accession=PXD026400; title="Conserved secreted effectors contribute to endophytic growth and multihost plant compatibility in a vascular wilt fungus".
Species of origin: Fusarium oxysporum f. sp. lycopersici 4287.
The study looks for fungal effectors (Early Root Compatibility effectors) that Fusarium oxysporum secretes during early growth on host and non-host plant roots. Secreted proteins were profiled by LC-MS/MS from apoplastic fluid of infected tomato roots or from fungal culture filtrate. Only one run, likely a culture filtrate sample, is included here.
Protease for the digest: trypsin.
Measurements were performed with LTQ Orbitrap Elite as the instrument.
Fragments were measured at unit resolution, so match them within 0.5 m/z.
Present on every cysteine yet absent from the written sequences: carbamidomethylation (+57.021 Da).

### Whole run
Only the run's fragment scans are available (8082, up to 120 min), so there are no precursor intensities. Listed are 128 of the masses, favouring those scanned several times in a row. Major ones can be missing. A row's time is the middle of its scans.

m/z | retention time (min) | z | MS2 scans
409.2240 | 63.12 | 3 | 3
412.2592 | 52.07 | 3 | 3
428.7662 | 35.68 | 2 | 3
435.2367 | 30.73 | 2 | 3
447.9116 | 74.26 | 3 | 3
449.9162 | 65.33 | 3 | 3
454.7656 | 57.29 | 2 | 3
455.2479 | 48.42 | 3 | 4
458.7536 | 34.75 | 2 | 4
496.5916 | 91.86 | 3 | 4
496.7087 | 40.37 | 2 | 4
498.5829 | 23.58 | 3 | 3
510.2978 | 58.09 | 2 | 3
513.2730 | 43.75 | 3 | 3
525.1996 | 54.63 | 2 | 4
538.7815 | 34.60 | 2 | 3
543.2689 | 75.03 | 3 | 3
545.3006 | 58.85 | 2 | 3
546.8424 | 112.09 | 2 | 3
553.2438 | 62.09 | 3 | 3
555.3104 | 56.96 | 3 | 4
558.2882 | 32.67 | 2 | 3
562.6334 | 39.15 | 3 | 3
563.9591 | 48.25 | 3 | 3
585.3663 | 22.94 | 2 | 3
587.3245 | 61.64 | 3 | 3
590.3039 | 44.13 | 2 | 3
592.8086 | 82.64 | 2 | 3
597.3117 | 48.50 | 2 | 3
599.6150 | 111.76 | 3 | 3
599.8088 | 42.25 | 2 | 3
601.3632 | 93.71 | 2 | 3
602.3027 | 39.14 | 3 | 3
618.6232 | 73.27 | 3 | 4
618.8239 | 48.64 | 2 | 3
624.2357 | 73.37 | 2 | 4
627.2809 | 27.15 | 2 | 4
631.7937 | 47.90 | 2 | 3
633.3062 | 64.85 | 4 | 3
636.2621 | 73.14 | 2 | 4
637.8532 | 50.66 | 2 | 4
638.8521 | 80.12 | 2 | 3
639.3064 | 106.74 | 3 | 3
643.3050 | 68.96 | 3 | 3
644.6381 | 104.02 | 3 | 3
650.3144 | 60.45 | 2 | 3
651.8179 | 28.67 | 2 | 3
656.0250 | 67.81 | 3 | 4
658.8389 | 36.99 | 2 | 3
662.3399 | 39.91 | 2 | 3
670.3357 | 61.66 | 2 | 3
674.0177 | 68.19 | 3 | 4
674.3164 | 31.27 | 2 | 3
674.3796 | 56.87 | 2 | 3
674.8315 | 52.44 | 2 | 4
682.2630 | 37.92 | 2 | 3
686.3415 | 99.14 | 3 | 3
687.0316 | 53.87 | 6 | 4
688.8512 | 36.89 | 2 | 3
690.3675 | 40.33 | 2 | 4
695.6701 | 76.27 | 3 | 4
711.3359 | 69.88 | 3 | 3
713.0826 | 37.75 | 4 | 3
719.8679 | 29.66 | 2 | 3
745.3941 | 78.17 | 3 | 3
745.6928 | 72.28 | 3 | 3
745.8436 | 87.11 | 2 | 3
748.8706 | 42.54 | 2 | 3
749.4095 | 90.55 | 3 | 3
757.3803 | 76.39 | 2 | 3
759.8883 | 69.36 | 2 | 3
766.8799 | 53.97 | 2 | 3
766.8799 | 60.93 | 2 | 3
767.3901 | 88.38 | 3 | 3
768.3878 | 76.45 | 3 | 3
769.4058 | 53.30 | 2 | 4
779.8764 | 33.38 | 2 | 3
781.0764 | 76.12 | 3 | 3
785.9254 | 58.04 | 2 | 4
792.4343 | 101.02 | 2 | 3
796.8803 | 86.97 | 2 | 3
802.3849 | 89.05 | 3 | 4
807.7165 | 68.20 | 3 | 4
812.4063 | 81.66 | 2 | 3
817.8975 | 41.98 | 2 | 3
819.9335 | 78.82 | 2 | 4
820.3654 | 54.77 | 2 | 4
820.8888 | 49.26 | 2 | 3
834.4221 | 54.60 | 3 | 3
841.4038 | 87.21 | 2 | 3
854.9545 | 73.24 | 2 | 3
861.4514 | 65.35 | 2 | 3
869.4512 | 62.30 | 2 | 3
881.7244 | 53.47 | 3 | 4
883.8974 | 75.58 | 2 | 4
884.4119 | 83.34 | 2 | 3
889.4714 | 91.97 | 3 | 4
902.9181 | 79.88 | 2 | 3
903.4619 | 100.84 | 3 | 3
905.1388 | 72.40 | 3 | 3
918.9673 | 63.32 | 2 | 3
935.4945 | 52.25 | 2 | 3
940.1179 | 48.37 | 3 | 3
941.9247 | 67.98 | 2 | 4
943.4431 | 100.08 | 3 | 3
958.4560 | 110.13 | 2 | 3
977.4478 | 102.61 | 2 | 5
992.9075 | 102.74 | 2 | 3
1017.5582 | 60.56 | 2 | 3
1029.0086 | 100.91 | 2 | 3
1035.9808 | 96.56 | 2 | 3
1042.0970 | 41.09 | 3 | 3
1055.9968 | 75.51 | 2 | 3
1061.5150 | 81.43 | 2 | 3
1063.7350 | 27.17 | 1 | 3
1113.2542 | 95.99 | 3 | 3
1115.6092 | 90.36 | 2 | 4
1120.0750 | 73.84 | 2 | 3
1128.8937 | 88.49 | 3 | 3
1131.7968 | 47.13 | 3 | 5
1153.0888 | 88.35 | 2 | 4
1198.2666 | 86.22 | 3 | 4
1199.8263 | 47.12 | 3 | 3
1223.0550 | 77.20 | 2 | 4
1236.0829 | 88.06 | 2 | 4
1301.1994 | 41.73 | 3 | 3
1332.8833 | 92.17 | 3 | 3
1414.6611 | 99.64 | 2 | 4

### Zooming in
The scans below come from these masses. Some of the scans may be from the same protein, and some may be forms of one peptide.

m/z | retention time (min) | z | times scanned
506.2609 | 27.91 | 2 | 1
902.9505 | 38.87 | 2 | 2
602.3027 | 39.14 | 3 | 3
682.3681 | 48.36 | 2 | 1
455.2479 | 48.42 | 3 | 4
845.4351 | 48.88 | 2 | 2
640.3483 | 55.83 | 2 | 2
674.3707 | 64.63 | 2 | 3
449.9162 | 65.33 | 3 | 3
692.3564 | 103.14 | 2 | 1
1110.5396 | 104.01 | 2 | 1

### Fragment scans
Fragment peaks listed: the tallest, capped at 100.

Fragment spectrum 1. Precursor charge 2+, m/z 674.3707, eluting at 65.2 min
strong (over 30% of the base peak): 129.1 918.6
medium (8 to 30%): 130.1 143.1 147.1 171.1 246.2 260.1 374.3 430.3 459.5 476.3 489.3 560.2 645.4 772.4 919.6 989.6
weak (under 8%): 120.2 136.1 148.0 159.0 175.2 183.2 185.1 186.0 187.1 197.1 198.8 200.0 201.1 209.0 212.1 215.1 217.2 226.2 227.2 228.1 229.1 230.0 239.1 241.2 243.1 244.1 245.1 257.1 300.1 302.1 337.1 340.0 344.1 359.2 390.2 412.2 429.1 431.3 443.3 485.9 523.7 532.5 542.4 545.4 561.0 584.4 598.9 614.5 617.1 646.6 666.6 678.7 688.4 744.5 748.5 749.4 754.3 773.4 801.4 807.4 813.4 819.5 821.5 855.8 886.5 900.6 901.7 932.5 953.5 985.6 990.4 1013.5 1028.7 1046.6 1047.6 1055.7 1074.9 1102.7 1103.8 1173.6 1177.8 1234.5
Assignments: {"y1-H2O": 129.1, "y8": 918.6, "y8 isotope": 919.6, "y1": 147.1, "b9": 989.6, "y2": 246.2, "b4 or y4": 430.3, "a2": 143.1, "b2": 171.1, "y5": 545.4, "y9": 1046.6, "b10": 1102.7, "y3": 359.2, "y7": 821.5, "b9 isotope": 990.4, "y9 isotope": 1047.6, "b3": 302.1, "b10 isotope": 1103.8, "y9-H2O": 1028.7}
Leading candidate: GLMKPFEDALVK [0.99]
Source protein: FAD-binding PCMH-type domain-containing protein (FOXG_03535, A0A0J9ULH8)

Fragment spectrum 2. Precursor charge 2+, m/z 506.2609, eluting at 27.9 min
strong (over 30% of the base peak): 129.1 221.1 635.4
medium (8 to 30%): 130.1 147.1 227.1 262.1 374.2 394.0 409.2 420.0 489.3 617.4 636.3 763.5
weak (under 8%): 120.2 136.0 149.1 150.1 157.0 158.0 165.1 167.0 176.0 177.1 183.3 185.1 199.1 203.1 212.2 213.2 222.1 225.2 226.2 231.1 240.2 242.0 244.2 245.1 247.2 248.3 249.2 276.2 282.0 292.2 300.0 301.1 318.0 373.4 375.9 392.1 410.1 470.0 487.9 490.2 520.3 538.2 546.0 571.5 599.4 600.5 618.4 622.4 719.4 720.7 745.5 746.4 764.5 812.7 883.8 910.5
Assignments: {"y1-H2O": 129.1, "a2": 221.1, "y5": 635.4, "y3": 409.2, "y6": 763.5, "y5 isotope": 636.3, "y1": 147.1, "y5-H2O": 617.4, "y2": 262.1, "y3-NH3": 392.1, "y3 isotope": 410.1, "y4": 538.2, "y6 isotope": 764.5, "y4-H2O": 520.3, "b2": 249.2}
Leading candidate: TFKPEFDK [0.99]
Source protein: FAD-binding PCMH-type domain-containing protein (FOXG_03535, A0A0J9ULH8)

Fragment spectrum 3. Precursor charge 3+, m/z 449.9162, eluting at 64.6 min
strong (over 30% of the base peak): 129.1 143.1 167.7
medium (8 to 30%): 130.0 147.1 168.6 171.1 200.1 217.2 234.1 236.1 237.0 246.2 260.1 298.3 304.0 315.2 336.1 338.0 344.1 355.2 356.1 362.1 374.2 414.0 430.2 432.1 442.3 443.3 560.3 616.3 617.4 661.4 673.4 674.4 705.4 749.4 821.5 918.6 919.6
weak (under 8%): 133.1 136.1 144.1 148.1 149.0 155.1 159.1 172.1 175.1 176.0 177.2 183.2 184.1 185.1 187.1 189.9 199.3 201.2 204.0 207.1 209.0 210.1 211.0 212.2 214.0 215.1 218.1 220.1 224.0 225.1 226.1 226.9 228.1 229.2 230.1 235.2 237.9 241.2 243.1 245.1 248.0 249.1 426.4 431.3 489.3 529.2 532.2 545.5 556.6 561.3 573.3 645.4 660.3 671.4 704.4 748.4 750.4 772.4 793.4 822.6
Same neutral mass as scan 1, in a different charge state. Recurring here: scan 1's b2, y1, y2, y5 and y7.
Assignments: {"y1-H2O": 129.1, "a2": 143.1, "y8 or b8": 918.6, "y2": 246.2, "y1": 147.1, "b2": 171.1, "y6++ or b6++": 338.0, "y6 or b6": 674.4, "b4 or y4": 430.2, "y7": 821.5, "y5": 545.5, "y7 isotope": 822.6}
Leading candidate: GLMKPFEDALVK [0.99]
Source protein: FAD-binding PCMH-type domain-containing protein (FOXG_03535, A0A0J9ULH8)

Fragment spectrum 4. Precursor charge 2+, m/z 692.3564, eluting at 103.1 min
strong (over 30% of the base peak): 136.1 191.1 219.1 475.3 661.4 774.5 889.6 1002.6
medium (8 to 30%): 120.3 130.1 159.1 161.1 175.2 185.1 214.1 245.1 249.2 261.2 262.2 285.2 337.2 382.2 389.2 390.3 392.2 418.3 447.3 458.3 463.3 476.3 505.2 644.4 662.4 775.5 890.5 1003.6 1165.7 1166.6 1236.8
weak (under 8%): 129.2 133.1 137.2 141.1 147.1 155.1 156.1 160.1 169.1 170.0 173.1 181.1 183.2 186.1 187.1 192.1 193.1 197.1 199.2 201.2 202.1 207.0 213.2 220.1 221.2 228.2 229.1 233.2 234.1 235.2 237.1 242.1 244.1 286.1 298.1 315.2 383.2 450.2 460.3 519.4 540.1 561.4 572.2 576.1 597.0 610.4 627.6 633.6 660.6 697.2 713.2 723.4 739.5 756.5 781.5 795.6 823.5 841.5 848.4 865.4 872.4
Assignments: {"Imm-Y": 136.1, "y8": 889.6, "y6": 661.4, "y7": 774.5, "y5": 475.3, "y9": 1002.6, "b2": 219.1, "a2": 191.1, "y10": 1165.7, "b3": 382.2, "y9 isotope": 1003.6, "y8 isotope": 890.5, "Imm-W": 159.1, "y6 isotope": 662.4, "y7 isotope": 775.5, "y10 isotope": 1166.6, "y5-NH3": 458.3, "y2": 262.2, "y5 isotope": 476.3, "y11": 1236.8, "y1": 175.2, "y4": 418.3, "y6-NH3": 644.4, "b5": 610.4, "b2-H2O": 201.2, "b6": 723.4, "y7-H2O": 756.5}
Leading candidate: FAYLDLWGGVSR [0.99]
Source protein: FAD-binding PCMH-type domain-containing protein (FOXG_03535, A0A0J9ULH8)

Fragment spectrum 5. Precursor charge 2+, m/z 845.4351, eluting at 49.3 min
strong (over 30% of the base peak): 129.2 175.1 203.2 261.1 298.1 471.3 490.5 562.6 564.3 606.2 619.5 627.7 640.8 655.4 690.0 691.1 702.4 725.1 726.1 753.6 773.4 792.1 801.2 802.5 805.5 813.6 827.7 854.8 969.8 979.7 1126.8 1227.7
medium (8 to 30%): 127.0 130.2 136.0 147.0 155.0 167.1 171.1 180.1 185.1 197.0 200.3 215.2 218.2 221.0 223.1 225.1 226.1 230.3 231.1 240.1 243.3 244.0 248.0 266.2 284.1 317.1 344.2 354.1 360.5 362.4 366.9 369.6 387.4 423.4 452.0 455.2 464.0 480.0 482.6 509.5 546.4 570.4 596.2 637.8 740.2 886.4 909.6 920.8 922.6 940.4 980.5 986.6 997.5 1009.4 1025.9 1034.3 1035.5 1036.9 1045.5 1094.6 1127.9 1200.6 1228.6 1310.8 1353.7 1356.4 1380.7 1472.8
Assignments: {"y5": 471.3, "y11": 979.7, "a2": 175.1, "b3-H2O": 298.1, "y1-H2O": 129.2, "y11++": 490.5, "b5": 564.3, "y13": 1227.7, "y12": 1126.8, "b2": 203.2, "b5-H2O": 546.4, "y10": 922.6, "y6": 570.4, "b2-H2O": 185.1, "y2": 218.2, "y12 isotope": 1127.9, "y11 isotope": 980.5, "y13 isotope": 1228.6, "y3": 317.1, "y1": 147.0, "b15": 1472.8}
Leading candidate: TTLM(ox)TFGGGTHVGPVAK [0.99]
Source protein: FAD-binding PCMH-type domain-containing protein (FOXG_03535, A0A0J9ULH8)

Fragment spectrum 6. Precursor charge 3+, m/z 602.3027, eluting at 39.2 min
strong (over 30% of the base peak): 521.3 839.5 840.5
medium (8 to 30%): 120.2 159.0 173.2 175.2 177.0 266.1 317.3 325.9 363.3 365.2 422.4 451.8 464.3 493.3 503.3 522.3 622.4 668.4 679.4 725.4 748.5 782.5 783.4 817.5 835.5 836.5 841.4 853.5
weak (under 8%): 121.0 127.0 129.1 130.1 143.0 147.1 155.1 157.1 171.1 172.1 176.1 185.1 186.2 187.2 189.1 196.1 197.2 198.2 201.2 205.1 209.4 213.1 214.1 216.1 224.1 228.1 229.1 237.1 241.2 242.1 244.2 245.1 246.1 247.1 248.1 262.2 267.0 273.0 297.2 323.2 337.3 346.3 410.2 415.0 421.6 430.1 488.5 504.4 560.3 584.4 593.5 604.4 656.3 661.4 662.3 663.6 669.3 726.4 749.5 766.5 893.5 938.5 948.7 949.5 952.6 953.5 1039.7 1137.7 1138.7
Assignments: {"y9": 839.5, "y5 or b6": 521.3, "y9 isotope": 840.5, "y8": 782.5, "b10-H2O": 835.5, "b4": 365.2, "y7": 725.4, "y8 isotope": 783.4, "b5": 422.4, "b3": 266.1, "b10-H2O isotope": 836.5, "Imm-F": 120.2, "y6": 668.4, "y4": 464.3, "y1": 175.2, "b9-H2O": 748.5, "b10": 853.5, "a6": 493.3, "y3": 363.3, "b8": 679.4, "b7": 622.4, "y10": 952.6, "b9": 766.5, "y7 isotope": 726.4, "b2": 129.1, "y2": 262.2, "b7-H2O": 604.4, "y6 isotope": 669.3, "b8-H2O": 661.4, "b14": 1137.7, "y10 isotope": 953.5, "y2-H2O": 244.2, "b14 isotope": 1138.7, "y11": 1039.7}
Leading candidate: GAHVGVTGSSIGGGFGTTSR [0.99]
Source protein: FAD-binding PCMH-type domain-containing protein (FOXG_03535, A0A0J9ULH8)

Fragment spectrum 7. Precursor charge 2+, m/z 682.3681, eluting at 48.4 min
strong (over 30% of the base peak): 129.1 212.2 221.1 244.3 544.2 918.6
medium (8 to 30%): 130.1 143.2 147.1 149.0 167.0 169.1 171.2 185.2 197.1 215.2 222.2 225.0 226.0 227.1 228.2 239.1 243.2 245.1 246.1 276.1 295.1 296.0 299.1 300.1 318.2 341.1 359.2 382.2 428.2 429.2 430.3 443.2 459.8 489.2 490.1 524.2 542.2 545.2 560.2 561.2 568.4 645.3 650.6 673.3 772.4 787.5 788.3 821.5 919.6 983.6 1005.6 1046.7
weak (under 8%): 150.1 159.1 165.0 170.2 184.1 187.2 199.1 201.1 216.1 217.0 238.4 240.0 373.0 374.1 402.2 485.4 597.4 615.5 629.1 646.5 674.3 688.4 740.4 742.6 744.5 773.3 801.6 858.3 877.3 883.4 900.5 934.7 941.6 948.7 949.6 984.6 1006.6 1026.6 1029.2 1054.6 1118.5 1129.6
Against scan 1, the neutral mass is about 15.99 Da heavier. The peaks in common include that scan's b2, y1, y2, y3, y7, y8 and y9. Shifted by that mass: that scan's b3 to 318.2, b9 to 1005.6, b10 to 1118.5.
Assignments: {"y8": 918.6, "y1-H2O": 129.1, "y1": 147.1, "a2": 143.2, "y2": 246.1, "b2": 171.2, "y8 isotope": 919.6, "y9": 1046.7, "y4": 430.3, "b3": 318.2, "y3": 359.2, "y7": 821.5, "y8++": 459.8, "y2-H2O": 228.2, "b9": 1005.6, "b4-NH3": 429.2, "b4-H2O": 428.2, "y8-H2O": 900.5, "b7-H2O": 801.6, "b10": 1118.5, "y10++": 597.4, "b9 isotope": 1006.6}
Leading candidate: GLM(ox)KPFEDALVK [0.99]
Source protein: FAD-binding PCMH-type domain-containing protein (FOXG_03535, A0A0J9ULH8)

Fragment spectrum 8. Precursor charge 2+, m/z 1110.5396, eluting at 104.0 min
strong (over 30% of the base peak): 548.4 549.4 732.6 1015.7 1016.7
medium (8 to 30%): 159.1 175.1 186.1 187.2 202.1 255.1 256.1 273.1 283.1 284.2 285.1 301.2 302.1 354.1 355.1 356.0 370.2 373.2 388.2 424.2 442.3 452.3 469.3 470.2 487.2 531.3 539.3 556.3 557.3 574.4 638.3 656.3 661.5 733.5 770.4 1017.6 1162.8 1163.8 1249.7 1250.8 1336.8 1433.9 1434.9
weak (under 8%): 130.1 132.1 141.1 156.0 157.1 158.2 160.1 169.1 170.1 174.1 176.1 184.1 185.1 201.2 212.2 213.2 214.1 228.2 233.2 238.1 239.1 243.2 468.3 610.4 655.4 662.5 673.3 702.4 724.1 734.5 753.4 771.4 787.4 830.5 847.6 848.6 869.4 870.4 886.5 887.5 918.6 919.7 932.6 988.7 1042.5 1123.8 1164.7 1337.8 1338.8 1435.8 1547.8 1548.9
Assignments: {"y4": 548.4, "y9": 1015.7, "y6": 732.6, "y9 isotope": 1016.7, "y4 isotope": 549.4, "b2": 302.1, "y6 isotope": 733.5, "y13 isotope": 1434.9, "y13": 1433.9, "b3-H2O": 355.1, "b4-H2O": 469.3, "y10": 1162.8, "b2-NH3": 285.1, "y5": 661.5, "y1": 175.1, "b3": 373.2, "b4": 487.2, "y4-NH3": 531.3, "y10 isotope": 1163.8, "b5-NH3": 557.3, "b2-H2O": 284.2, "b7-NH3": 770.4, "y11": 1249.7, "b5-H2O": 556.3, "b6-NH3": 656.3, "y12": 1336.8, "b5": 574.4, "b6": 673.3, "b7-NH3 isotope": 771.4, "b6-H2O": 655.4, "y12 isotope": 1337.8, "y7": 847.6, "b7": 787.4, "y1-NH3": 158.2, "y5 isotope": 662.5, "y8": 918.6, "y14": 1547.8, "y14 isotope": 1548.9, "y7 isotope": 848.6, "y8 isotope": 919.7, "y7-NH3": 830.5}
Leading candidate: WDANSVNPSSFPADAIPYLR [0.99]
Source protein: FAD-binding PCMH-type domain-containing protein (FOXG_03535, A0A0J9ULH8)

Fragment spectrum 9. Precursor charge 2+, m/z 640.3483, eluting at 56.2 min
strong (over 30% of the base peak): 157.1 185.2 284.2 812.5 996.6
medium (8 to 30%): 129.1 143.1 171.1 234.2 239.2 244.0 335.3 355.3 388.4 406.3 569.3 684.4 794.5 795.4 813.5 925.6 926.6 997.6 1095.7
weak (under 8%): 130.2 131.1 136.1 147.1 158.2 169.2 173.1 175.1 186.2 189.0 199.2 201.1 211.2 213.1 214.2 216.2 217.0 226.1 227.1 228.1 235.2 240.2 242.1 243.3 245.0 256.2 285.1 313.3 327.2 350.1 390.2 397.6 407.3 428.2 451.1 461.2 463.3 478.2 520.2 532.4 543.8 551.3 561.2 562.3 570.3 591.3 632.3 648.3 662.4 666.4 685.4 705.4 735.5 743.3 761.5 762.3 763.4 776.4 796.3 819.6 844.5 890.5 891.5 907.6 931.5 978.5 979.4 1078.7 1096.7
Assignments: {"b2": 185.2, "a2": 157.1, "b3": 284.2, "y9": 996.6, "y7": 812.5, "b4": 355.3, "y8": 925.6, "y6": 684.4, "y4": 406.3, "y3": 335.3, "y5": 569.3, "y7-NH3": 795.4, "y10": 1095.7, "y9 isotope": 997.6, "y2": 234.2, "y8 isotope": 926.6, "y7-H2O": 794.5, "y7 isotope": 813.5, "a4": 327.2, "y1": 147.1, "y10 isotope": 1096.7, "y4 isotope": 407.3, "Imm-Y": 136.1, "y7-NH3 isotope": 796.3, "y6 isotope": 685.4, "y5-H2O": 551.3, "y5 isotope": 570.3, "y8++": 463.3, "y6-H2O": 666.4, "y2-H2O": 216.2, "y9-NH3": 979.4, "y9-H2O": 978.5}
Leading candidate: ALVAIQDYATSK [0.99]
Source protein: FAD-binding PCMH-type domain-containing protein (FOXG_03535, A0A0J9ULH8)

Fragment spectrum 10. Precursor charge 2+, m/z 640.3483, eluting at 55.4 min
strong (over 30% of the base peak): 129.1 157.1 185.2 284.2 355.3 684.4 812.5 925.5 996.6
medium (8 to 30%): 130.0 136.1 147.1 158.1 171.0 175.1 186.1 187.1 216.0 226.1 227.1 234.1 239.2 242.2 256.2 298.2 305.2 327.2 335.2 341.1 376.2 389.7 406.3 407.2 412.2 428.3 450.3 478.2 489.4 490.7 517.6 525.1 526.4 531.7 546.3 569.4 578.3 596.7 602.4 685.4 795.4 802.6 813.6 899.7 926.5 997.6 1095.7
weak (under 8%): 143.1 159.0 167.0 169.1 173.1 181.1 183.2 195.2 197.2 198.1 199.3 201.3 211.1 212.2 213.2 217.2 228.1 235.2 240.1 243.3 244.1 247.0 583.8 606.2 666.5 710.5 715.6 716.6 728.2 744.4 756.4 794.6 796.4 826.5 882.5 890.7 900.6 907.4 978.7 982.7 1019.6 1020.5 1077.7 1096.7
Same precursor as scan 9. Recurring here: scan 9's y3, y4, y5, y6, y7, y8, y9 and y10.
Assignments: {"b2": 185.2, "a2": 157.1, "b3": 284.2, "y1-H2O": 129.1, "y9": 996.6, "y8": 925.5, "y7": 812.5, "y6": 684.4, "b4": 355.3, "y4": 406.3, "y7-NH3": 795.4, "y5": 569.4, "y2": 234.1, "y3": 335.2, "y1": 147.1, "y10": 1095.7, "y9 isotope": 997.6, "Imm-Y": 136.1, "y8 isotope": 926.5, "y7 isotope": 813.6, "a3": 256.2, "a4": 327.2, "b6-H2O": 578.3, "y6 isotope": 685.4, "b5-H2O": 450.3, "y7-NH3 isotope": 796.4, "y8-H2O": 907.4, "y10 isotope": 1096.7, "y10-H2O": 1077.7}
Leading candidate: ALVAIQDYATSK [0.99]
Source protein: FAD-binding PCMH-type domain-containing protein (FOXG_03535, A0A0J9ULH8)

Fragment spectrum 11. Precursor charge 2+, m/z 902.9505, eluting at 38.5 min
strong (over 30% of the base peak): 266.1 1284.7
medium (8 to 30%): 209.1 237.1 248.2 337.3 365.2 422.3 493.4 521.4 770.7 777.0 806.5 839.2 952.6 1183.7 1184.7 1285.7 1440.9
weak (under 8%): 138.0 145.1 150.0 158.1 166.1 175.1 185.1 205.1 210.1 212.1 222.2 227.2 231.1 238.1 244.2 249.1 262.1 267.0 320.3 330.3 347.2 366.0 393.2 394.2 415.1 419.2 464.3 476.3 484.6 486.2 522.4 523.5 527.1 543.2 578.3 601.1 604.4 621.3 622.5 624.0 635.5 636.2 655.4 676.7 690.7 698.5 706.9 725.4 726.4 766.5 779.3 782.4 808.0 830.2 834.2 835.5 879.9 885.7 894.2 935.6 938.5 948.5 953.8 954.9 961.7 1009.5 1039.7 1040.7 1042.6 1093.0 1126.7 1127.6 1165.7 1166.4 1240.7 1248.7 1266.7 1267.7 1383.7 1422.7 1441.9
The same neutral mass as scan 6, in a different charge state. The peaks in common include scan 6's b5, b9, y1, y2, y7, y8, y10 and y11.
Assignments: {"b3": 266.1, "y14": 1284.7, "y18++ or y9": 839.2, "b3-H2O": 248.2, "b4": 365.2, "y5 or b6": 521.4, "b5": 422.3, "y17++": 770.7, "y13": 1183.7, "y14 isotope": 1285.7, "a6": 493.4, "a4": 337.3, "y16": 1440.9, "y13 isotope": 1184.7, "y10": 952.6, "y16 isotope": 1441.9, "y12": 1126.7, "precursor-H2O++": 894.2, "y11": 1039.7, "b7-H2O": 604.4, "b4 isotope": 366.0, "y15": 1383.7, "y7": 725.4, "y1": 175.1, "y8": 782.4, "b9": 766.5, "b10-H2O": 835.5, "b4-H2O": 347.2, "y12 isotope": 1127.6, "y13-H2O": 1165.7, "y2": 262.1, "y10 isotope": 953.8, "y11 isotope": 1040.7}
Leading candidate: GAHVGVTGSSIGGGFGTTSR [0.99]
Source protein: FAD-binding PCMH-type domain-containing protein (FOXG_03535, A0A0J9ULH8)

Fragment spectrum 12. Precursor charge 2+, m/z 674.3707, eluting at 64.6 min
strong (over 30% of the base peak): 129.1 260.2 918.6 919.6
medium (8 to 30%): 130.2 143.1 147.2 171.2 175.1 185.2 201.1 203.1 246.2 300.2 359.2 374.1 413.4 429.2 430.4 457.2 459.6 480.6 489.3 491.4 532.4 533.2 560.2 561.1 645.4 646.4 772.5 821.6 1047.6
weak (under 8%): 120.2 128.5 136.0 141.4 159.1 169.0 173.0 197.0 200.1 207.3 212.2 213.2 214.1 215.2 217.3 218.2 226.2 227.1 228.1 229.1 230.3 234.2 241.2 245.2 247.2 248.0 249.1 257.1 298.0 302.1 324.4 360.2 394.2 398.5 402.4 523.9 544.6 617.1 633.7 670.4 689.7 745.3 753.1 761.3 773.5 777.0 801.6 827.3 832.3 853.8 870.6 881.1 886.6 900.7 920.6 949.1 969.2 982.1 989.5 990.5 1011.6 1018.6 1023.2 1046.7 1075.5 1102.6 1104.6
Same precursor as scan 1. Recurring here: that scan's b9, b10, y1, y2, y3, y7, y8 and y9.
Assignments: {"y1-H2O": 129.1, "y8": 918.6, "y8 isotope": 919.6, "y1": 147.2, "a2": 143.1, "y2": 246.2, "y4 or b4": 430.4, "b2": 171.2, "y3": 359.2, "y7": 821.6, "b4-NH3 or y4-NH3": 413.4, "b3": 302.1, "y9": 1046.7, "b10": 1102.6, "b9": 989.5, "Imm-F": 120.2}
Leading candidate: GLMKPFEDALVK [0.99]
Source protein: FAD-binding PCMH-type domain-containing protein (FOXG_03535, A0A0J9ULH8)

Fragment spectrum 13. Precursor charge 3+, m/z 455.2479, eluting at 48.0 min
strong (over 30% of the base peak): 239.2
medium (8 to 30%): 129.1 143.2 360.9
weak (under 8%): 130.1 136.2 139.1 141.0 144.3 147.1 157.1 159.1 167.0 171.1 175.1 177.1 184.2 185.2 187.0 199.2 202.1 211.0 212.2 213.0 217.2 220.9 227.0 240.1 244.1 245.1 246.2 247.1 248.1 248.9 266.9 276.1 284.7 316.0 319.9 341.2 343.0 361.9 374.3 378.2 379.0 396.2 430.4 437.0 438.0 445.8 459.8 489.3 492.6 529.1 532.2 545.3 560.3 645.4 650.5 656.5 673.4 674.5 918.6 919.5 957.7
The same neutral mass as scan 7, at another charge and at about the same time. Shared peaks include scan 7's b2, y1, y4 and y8.
Assignments: {"a2": 143.2, "y1-H2O": 129.1, "y1": 147.1, "y3-H2O": 341.2, "y8": 918.6, "b2": 171.1, "y4": 430.4}
Leading candidate: GLM(ox)KPFEDALVK [0.90]
Source protein: FAD-binding PCMH-type domain-containing protein (FOXG_03535, A0A0J9ULH8)

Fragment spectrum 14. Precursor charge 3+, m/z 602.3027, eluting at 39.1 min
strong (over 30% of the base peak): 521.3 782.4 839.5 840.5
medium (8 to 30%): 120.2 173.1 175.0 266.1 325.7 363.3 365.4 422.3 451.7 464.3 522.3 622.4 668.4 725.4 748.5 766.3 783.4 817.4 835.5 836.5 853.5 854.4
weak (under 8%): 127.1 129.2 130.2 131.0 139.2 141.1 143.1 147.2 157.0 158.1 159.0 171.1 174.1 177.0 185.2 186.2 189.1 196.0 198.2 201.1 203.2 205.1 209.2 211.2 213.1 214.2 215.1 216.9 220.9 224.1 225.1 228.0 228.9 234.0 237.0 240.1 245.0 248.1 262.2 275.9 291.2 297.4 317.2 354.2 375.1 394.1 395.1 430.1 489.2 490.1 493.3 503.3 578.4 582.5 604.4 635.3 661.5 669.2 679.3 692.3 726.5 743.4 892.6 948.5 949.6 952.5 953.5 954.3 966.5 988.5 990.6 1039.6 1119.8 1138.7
Same precursor as scan 6 and at about the same time. The peaks in common include that scan's y3, y4, y6, y7, y8, y9, y10 and y11.
Assignments: {"y9": 839.5, "y5 or b6": 521.3, "y9 isotope": 840.5, "y8": 782.4, "b10-H2O": 835.5, "b3": 266.1, "y7": 725.4, "b10": 853.5, "b9-H2O": 748.5, "y6": 668.4, "b10-H2O isotope": 836.5, "y8 isotope": 783.4, "b7": 622.4, "y4": 464.3, "b5": 422.3, "y3": 363.3, "b10 isotope": 854.4, "Imm-F": 120.2, "y1": 175.0, "y10": 952.5, "y7 isotope": 726.5, "b8": 679.3, "b7-H2O": 604.4, "b2": 129.2, "b8-H2O": 661.5, "y2": 262.2, "y6 isotope": 669.2, "y10 isotope": 953.5, "y11": 1039.6, "b11-H2O": 948.5}
Leading candidate: GAHVGVTGSSIGGGFGTTSR [0.99]
Source protein: FAD-binding PCMH-type domain-containing protein (FOXG_03535, A0A0J9ULH8)

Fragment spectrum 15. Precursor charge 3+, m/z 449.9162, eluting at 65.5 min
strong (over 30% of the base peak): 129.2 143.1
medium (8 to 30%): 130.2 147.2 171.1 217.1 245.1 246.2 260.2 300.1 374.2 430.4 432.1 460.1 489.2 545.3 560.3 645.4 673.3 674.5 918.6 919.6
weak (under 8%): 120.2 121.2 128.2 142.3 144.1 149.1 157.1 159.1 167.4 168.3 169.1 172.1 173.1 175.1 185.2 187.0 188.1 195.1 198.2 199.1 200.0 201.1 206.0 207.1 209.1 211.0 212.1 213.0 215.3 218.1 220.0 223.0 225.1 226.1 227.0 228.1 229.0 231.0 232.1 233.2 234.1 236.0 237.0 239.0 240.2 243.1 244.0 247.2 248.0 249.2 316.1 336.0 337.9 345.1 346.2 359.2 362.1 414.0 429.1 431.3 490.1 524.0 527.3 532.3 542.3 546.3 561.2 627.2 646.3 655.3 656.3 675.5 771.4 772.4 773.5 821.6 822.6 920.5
Same precursor as scan 3. Shared peaks include that scan's b2, y1, y2, y5 and y7.
Assignments: {"y1-H2O": 129.2, "a2": 143.1, "y8 or b8": 918.6, "y2": 246.2, "y1": 147.2, "b2": 171.1, "y8++ or b8++": 460.1, "y6 or b6": 674.5, "y4 or b4": 430.4, "y5": 545.3, "y7": 821.6, "y7 isotope": 822.6, "y9++": 524.0, "y5 isotope": 546.3}
Leading candidate: GLMKPFEDALVK [0.99]
Source protein: FAD-binding PCMH-type domain-containing protein (FOXG_03535, A0A0J9ULH8)

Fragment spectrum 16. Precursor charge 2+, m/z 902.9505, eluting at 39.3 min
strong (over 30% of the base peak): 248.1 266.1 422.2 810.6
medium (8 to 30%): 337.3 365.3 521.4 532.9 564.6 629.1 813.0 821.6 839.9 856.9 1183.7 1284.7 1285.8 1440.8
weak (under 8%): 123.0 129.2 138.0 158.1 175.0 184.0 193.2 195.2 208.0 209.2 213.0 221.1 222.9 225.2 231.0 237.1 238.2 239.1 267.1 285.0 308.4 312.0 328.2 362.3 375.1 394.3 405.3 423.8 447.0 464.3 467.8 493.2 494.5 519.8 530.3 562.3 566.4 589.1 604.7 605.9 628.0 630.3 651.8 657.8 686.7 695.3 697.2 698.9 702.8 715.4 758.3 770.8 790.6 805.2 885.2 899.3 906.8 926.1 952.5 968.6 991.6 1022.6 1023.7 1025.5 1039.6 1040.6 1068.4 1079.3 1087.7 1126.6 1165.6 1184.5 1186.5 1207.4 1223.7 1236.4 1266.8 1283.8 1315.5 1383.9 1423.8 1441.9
The same precursor as scan 11. The peaks in common include scan 11's b3, b4, b5, y11, y12, y13, y15 and y16.
Assignments: {"b3": 266.1, "b3-H2O": 248.1, "b5": 422.2, "y14 or b15": 1284.7, "b4": 365.3, "y16": 1440.8, "b6 or y5": 521.4, "y13": 1183.7, "y9-H2O": 821.6, "a4": 337.3, "y15": 1383.9, "y12": 1126.6, "y11": 1039.6, "y13 isotope": 1184.5, "y16 isotope": 1441.9, "a5": 394.3, "y16-NH3": 1423.8, "y4": 464.3, "y1-NH3": 158.1, "a3": 238.2, "b12": 1023.7, "b2": 129.2, "y11 isotope": 1040.6, "y11-NH3": 1022.6, "y13-H2O": 1165.6}
Leading candidate: GAHVGVTGSSIGGGFGTTSR [0.99]
Source protein: FAD-binding PCMH-type domain-containing protein (FOXG_03535, A0A0J9ULH8)

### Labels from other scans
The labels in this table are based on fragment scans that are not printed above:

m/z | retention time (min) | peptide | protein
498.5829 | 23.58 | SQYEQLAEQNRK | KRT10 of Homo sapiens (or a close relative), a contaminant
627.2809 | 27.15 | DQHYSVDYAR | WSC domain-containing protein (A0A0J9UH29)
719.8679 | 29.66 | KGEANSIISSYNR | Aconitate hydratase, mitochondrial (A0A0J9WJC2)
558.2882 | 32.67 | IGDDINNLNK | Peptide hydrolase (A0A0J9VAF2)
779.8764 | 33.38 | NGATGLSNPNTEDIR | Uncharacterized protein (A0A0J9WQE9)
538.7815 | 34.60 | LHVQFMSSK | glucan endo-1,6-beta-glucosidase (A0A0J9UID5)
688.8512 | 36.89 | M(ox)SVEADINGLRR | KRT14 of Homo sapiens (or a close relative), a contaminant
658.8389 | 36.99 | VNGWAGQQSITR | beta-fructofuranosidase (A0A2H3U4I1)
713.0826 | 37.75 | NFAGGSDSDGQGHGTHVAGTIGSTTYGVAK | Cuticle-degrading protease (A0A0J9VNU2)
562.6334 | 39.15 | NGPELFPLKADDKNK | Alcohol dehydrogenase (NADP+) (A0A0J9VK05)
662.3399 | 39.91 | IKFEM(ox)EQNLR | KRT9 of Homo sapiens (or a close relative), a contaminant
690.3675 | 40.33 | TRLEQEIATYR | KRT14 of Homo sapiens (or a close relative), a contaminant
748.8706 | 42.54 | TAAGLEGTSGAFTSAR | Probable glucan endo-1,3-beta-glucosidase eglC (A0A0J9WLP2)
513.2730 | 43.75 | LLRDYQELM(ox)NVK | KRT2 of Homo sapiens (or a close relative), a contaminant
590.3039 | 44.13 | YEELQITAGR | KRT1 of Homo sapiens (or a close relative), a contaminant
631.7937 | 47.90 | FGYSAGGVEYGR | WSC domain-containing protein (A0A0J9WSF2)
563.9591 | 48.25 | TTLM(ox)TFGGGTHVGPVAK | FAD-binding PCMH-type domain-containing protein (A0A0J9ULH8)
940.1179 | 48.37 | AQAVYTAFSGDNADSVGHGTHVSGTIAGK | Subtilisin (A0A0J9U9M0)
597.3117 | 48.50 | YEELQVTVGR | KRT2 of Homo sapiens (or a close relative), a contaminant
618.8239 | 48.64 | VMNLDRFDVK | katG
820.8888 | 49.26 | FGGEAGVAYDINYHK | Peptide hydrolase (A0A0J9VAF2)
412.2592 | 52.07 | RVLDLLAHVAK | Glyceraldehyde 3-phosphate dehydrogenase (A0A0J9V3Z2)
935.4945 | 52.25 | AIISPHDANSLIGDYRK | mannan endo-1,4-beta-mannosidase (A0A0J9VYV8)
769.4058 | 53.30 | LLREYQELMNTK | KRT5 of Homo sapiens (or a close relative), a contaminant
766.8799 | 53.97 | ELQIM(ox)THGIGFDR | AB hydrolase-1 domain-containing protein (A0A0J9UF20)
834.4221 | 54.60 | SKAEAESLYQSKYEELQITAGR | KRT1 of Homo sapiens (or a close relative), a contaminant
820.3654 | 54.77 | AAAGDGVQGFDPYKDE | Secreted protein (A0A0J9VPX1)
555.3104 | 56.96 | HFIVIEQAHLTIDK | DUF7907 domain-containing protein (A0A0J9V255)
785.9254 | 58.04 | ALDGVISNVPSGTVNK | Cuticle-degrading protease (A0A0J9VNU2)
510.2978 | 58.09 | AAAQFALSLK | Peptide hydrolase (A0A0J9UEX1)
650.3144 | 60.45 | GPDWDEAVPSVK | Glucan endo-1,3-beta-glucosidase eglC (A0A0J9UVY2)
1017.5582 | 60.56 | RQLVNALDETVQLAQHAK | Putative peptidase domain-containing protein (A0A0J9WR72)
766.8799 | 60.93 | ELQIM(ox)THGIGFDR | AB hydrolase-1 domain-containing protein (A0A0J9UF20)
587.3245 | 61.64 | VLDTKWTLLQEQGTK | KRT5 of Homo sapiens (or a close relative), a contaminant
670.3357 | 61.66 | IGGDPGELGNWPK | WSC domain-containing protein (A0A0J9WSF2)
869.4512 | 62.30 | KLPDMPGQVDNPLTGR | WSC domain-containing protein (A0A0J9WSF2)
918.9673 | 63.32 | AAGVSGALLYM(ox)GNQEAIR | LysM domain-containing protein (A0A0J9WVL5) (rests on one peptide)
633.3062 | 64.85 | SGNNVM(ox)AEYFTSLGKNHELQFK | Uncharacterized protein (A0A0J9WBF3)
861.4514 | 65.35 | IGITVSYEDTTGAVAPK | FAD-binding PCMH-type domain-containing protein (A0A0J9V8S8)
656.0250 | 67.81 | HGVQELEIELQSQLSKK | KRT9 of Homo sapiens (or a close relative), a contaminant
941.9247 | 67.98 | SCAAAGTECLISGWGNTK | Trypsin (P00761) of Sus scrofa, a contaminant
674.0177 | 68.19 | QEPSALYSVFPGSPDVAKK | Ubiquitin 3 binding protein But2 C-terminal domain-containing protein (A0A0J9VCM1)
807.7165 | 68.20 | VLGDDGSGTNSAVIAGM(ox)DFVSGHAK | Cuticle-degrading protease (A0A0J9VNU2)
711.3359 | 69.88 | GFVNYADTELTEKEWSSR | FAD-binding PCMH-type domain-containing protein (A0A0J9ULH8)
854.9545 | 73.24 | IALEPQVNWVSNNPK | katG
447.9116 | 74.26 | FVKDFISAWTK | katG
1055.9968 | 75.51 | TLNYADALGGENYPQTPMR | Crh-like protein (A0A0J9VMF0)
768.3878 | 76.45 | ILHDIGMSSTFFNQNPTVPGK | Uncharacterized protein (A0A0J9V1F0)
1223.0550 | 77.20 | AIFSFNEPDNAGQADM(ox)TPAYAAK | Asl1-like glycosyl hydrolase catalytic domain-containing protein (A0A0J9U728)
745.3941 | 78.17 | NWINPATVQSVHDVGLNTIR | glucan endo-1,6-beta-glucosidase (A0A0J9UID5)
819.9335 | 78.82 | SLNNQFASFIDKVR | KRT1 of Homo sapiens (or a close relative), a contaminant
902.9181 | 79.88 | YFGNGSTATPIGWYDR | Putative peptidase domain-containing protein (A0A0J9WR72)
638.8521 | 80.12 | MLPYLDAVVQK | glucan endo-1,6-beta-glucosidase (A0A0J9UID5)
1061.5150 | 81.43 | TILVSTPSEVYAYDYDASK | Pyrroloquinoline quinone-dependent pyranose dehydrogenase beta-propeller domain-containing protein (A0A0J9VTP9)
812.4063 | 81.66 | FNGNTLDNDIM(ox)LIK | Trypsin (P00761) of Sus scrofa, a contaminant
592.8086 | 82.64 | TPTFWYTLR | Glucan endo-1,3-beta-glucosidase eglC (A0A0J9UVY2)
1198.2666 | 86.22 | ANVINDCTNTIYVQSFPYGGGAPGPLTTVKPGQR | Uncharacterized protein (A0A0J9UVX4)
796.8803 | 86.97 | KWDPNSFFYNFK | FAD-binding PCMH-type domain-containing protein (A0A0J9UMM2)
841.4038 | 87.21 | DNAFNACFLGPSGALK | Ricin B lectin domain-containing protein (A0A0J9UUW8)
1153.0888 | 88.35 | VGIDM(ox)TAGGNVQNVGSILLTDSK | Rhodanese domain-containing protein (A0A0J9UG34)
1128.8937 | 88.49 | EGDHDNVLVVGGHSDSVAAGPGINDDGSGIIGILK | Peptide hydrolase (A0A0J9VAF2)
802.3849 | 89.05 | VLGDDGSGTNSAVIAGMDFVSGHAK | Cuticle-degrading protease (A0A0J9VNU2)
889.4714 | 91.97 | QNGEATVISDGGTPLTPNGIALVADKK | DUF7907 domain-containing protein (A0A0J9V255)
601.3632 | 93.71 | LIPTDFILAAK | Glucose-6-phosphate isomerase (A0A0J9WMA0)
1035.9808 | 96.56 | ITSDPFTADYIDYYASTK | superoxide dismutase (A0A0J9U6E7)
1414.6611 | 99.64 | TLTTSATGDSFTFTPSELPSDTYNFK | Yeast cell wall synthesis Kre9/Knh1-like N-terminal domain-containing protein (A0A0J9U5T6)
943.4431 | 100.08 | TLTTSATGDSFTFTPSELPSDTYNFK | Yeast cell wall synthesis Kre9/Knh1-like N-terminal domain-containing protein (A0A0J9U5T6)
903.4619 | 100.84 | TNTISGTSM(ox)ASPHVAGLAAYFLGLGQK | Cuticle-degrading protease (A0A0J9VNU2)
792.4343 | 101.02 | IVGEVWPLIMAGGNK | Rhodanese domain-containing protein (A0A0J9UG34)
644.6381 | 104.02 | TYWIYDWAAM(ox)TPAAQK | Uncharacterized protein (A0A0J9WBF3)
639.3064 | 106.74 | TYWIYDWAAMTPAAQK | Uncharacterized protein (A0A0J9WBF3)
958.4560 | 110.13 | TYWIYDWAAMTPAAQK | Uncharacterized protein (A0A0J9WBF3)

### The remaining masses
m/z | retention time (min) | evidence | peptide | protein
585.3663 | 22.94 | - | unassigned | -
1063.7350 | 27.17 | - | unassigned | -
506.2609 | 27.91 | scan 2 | TFKPEFDK | FAD-binding PCMH-type domain-containing protein (A0A0J9ULH8)
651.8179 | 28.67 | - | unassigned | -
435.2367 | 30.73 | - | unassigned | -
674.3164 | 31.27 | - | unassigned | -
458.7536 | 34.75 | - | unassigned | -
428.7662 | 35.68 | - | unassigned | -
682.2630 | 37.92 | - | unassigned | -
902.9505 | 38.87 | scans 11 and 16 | GAHVGVTGSSIGGGFGTTSR | FAD-binding PCMH-type domain-containing protein (A0A0J9ULH8)
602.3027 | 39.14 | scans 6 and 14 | GAHVGVTGSSIGGGFGTTSR | FAD-binding PCMH-type domain-containing protein (A0A0J9ULH8)
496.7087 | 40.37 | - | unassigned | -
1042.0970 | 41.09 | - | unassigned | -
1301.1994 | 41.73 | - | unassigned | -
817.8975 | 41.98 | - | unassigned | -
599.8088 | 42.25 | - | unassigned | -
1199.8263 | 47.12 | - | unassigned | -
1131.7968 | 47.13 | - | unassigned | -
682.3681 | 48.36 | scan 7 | GLM(ox)KPFEDALVK | FAD-binding PCMH-type domain-containing protein (A0A0J9ULH8)
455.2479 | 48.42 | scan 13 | GLM(ox)KPFEDALVK | FAD-binding PCMH-type domain-containing protein (A0A0J9ULH8)
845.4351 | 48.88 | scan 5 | TTLM(ox)TFGGGTHVGPVAK | FAD-binding PCMH-type domain-containing protein (A0A0J9ULH8)
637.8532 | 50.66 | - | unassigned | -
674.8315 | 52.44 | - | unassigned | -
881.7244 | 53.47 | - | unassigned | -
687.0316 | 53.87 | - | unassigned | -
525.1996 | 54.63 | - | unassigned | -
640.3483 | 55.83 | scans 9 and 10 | ALVAIQDYATSK | FAD-binding PCMH-type domain-containing protein (A0A0J9ULH8)
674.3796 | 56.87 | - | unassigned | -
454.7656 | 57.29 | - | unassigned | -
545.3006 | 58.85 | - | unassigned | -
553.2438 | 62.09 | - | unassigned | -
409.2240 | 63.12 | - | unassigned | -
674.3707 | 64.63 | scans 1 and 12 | GLMKPFEDALVK | FAD-binding PCMH-type domain-containing protein (A0A0J9ULH8)
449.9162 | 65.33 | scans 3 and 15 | GLMKPFEDALVK | FAD-binding PCMH-type domain-containing protein (A0A0J9ULH8)
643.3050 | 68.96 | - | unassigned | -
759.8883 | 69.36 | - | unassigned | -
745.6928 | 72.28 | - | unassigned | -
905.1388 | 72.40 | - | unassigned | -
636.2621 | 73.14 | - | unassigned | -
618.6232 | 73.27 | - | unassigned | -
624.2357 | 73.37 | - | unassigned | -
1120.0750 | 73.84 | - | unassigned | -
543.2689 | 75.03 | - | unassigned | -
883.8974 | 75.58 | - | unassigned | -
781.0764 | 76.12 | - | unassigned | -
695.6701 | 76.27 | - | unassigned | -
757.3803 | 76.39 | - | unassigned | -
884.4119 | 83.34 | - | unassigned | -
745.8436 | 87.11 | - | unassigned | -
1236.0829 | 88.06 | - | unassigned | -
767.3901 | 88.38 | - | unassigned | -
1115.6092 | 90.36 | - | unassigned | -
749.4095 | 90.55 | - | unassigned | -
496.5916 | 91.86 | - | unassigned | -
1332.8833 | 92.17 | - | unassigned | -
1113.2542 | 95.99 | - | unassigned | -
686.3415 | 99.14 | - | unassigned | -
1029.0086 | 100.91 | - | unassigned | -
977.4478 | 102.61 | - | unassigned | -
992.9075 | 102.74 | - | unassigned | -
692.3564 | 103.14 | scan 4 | FAYLDLWGGVSR | FAD-binding PCMH-type domain-containing protein (A0A0J9ULH8)
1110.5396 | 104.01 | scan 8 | WDANSVNPSSFPADAIPYLR | FAD-binding PCMH-type domain-containing protein (A0A0J9ULH8)
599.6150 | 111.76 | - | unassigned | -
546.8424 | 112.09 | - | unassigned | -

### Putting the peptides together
- Scans 1, 2, 3, 4, 5, 6, 7, 8, 9, 10, 11, 12, 13, 14, 15 and 16: 7 peptides of FAD-binding PCMH-type domain-containing protein (FOXG_03535, A0A0J9ULH8). These scans cover residues 124-140, 155-174, 225-232, 251-262, 381-392 and 412-443 of its 499 residues.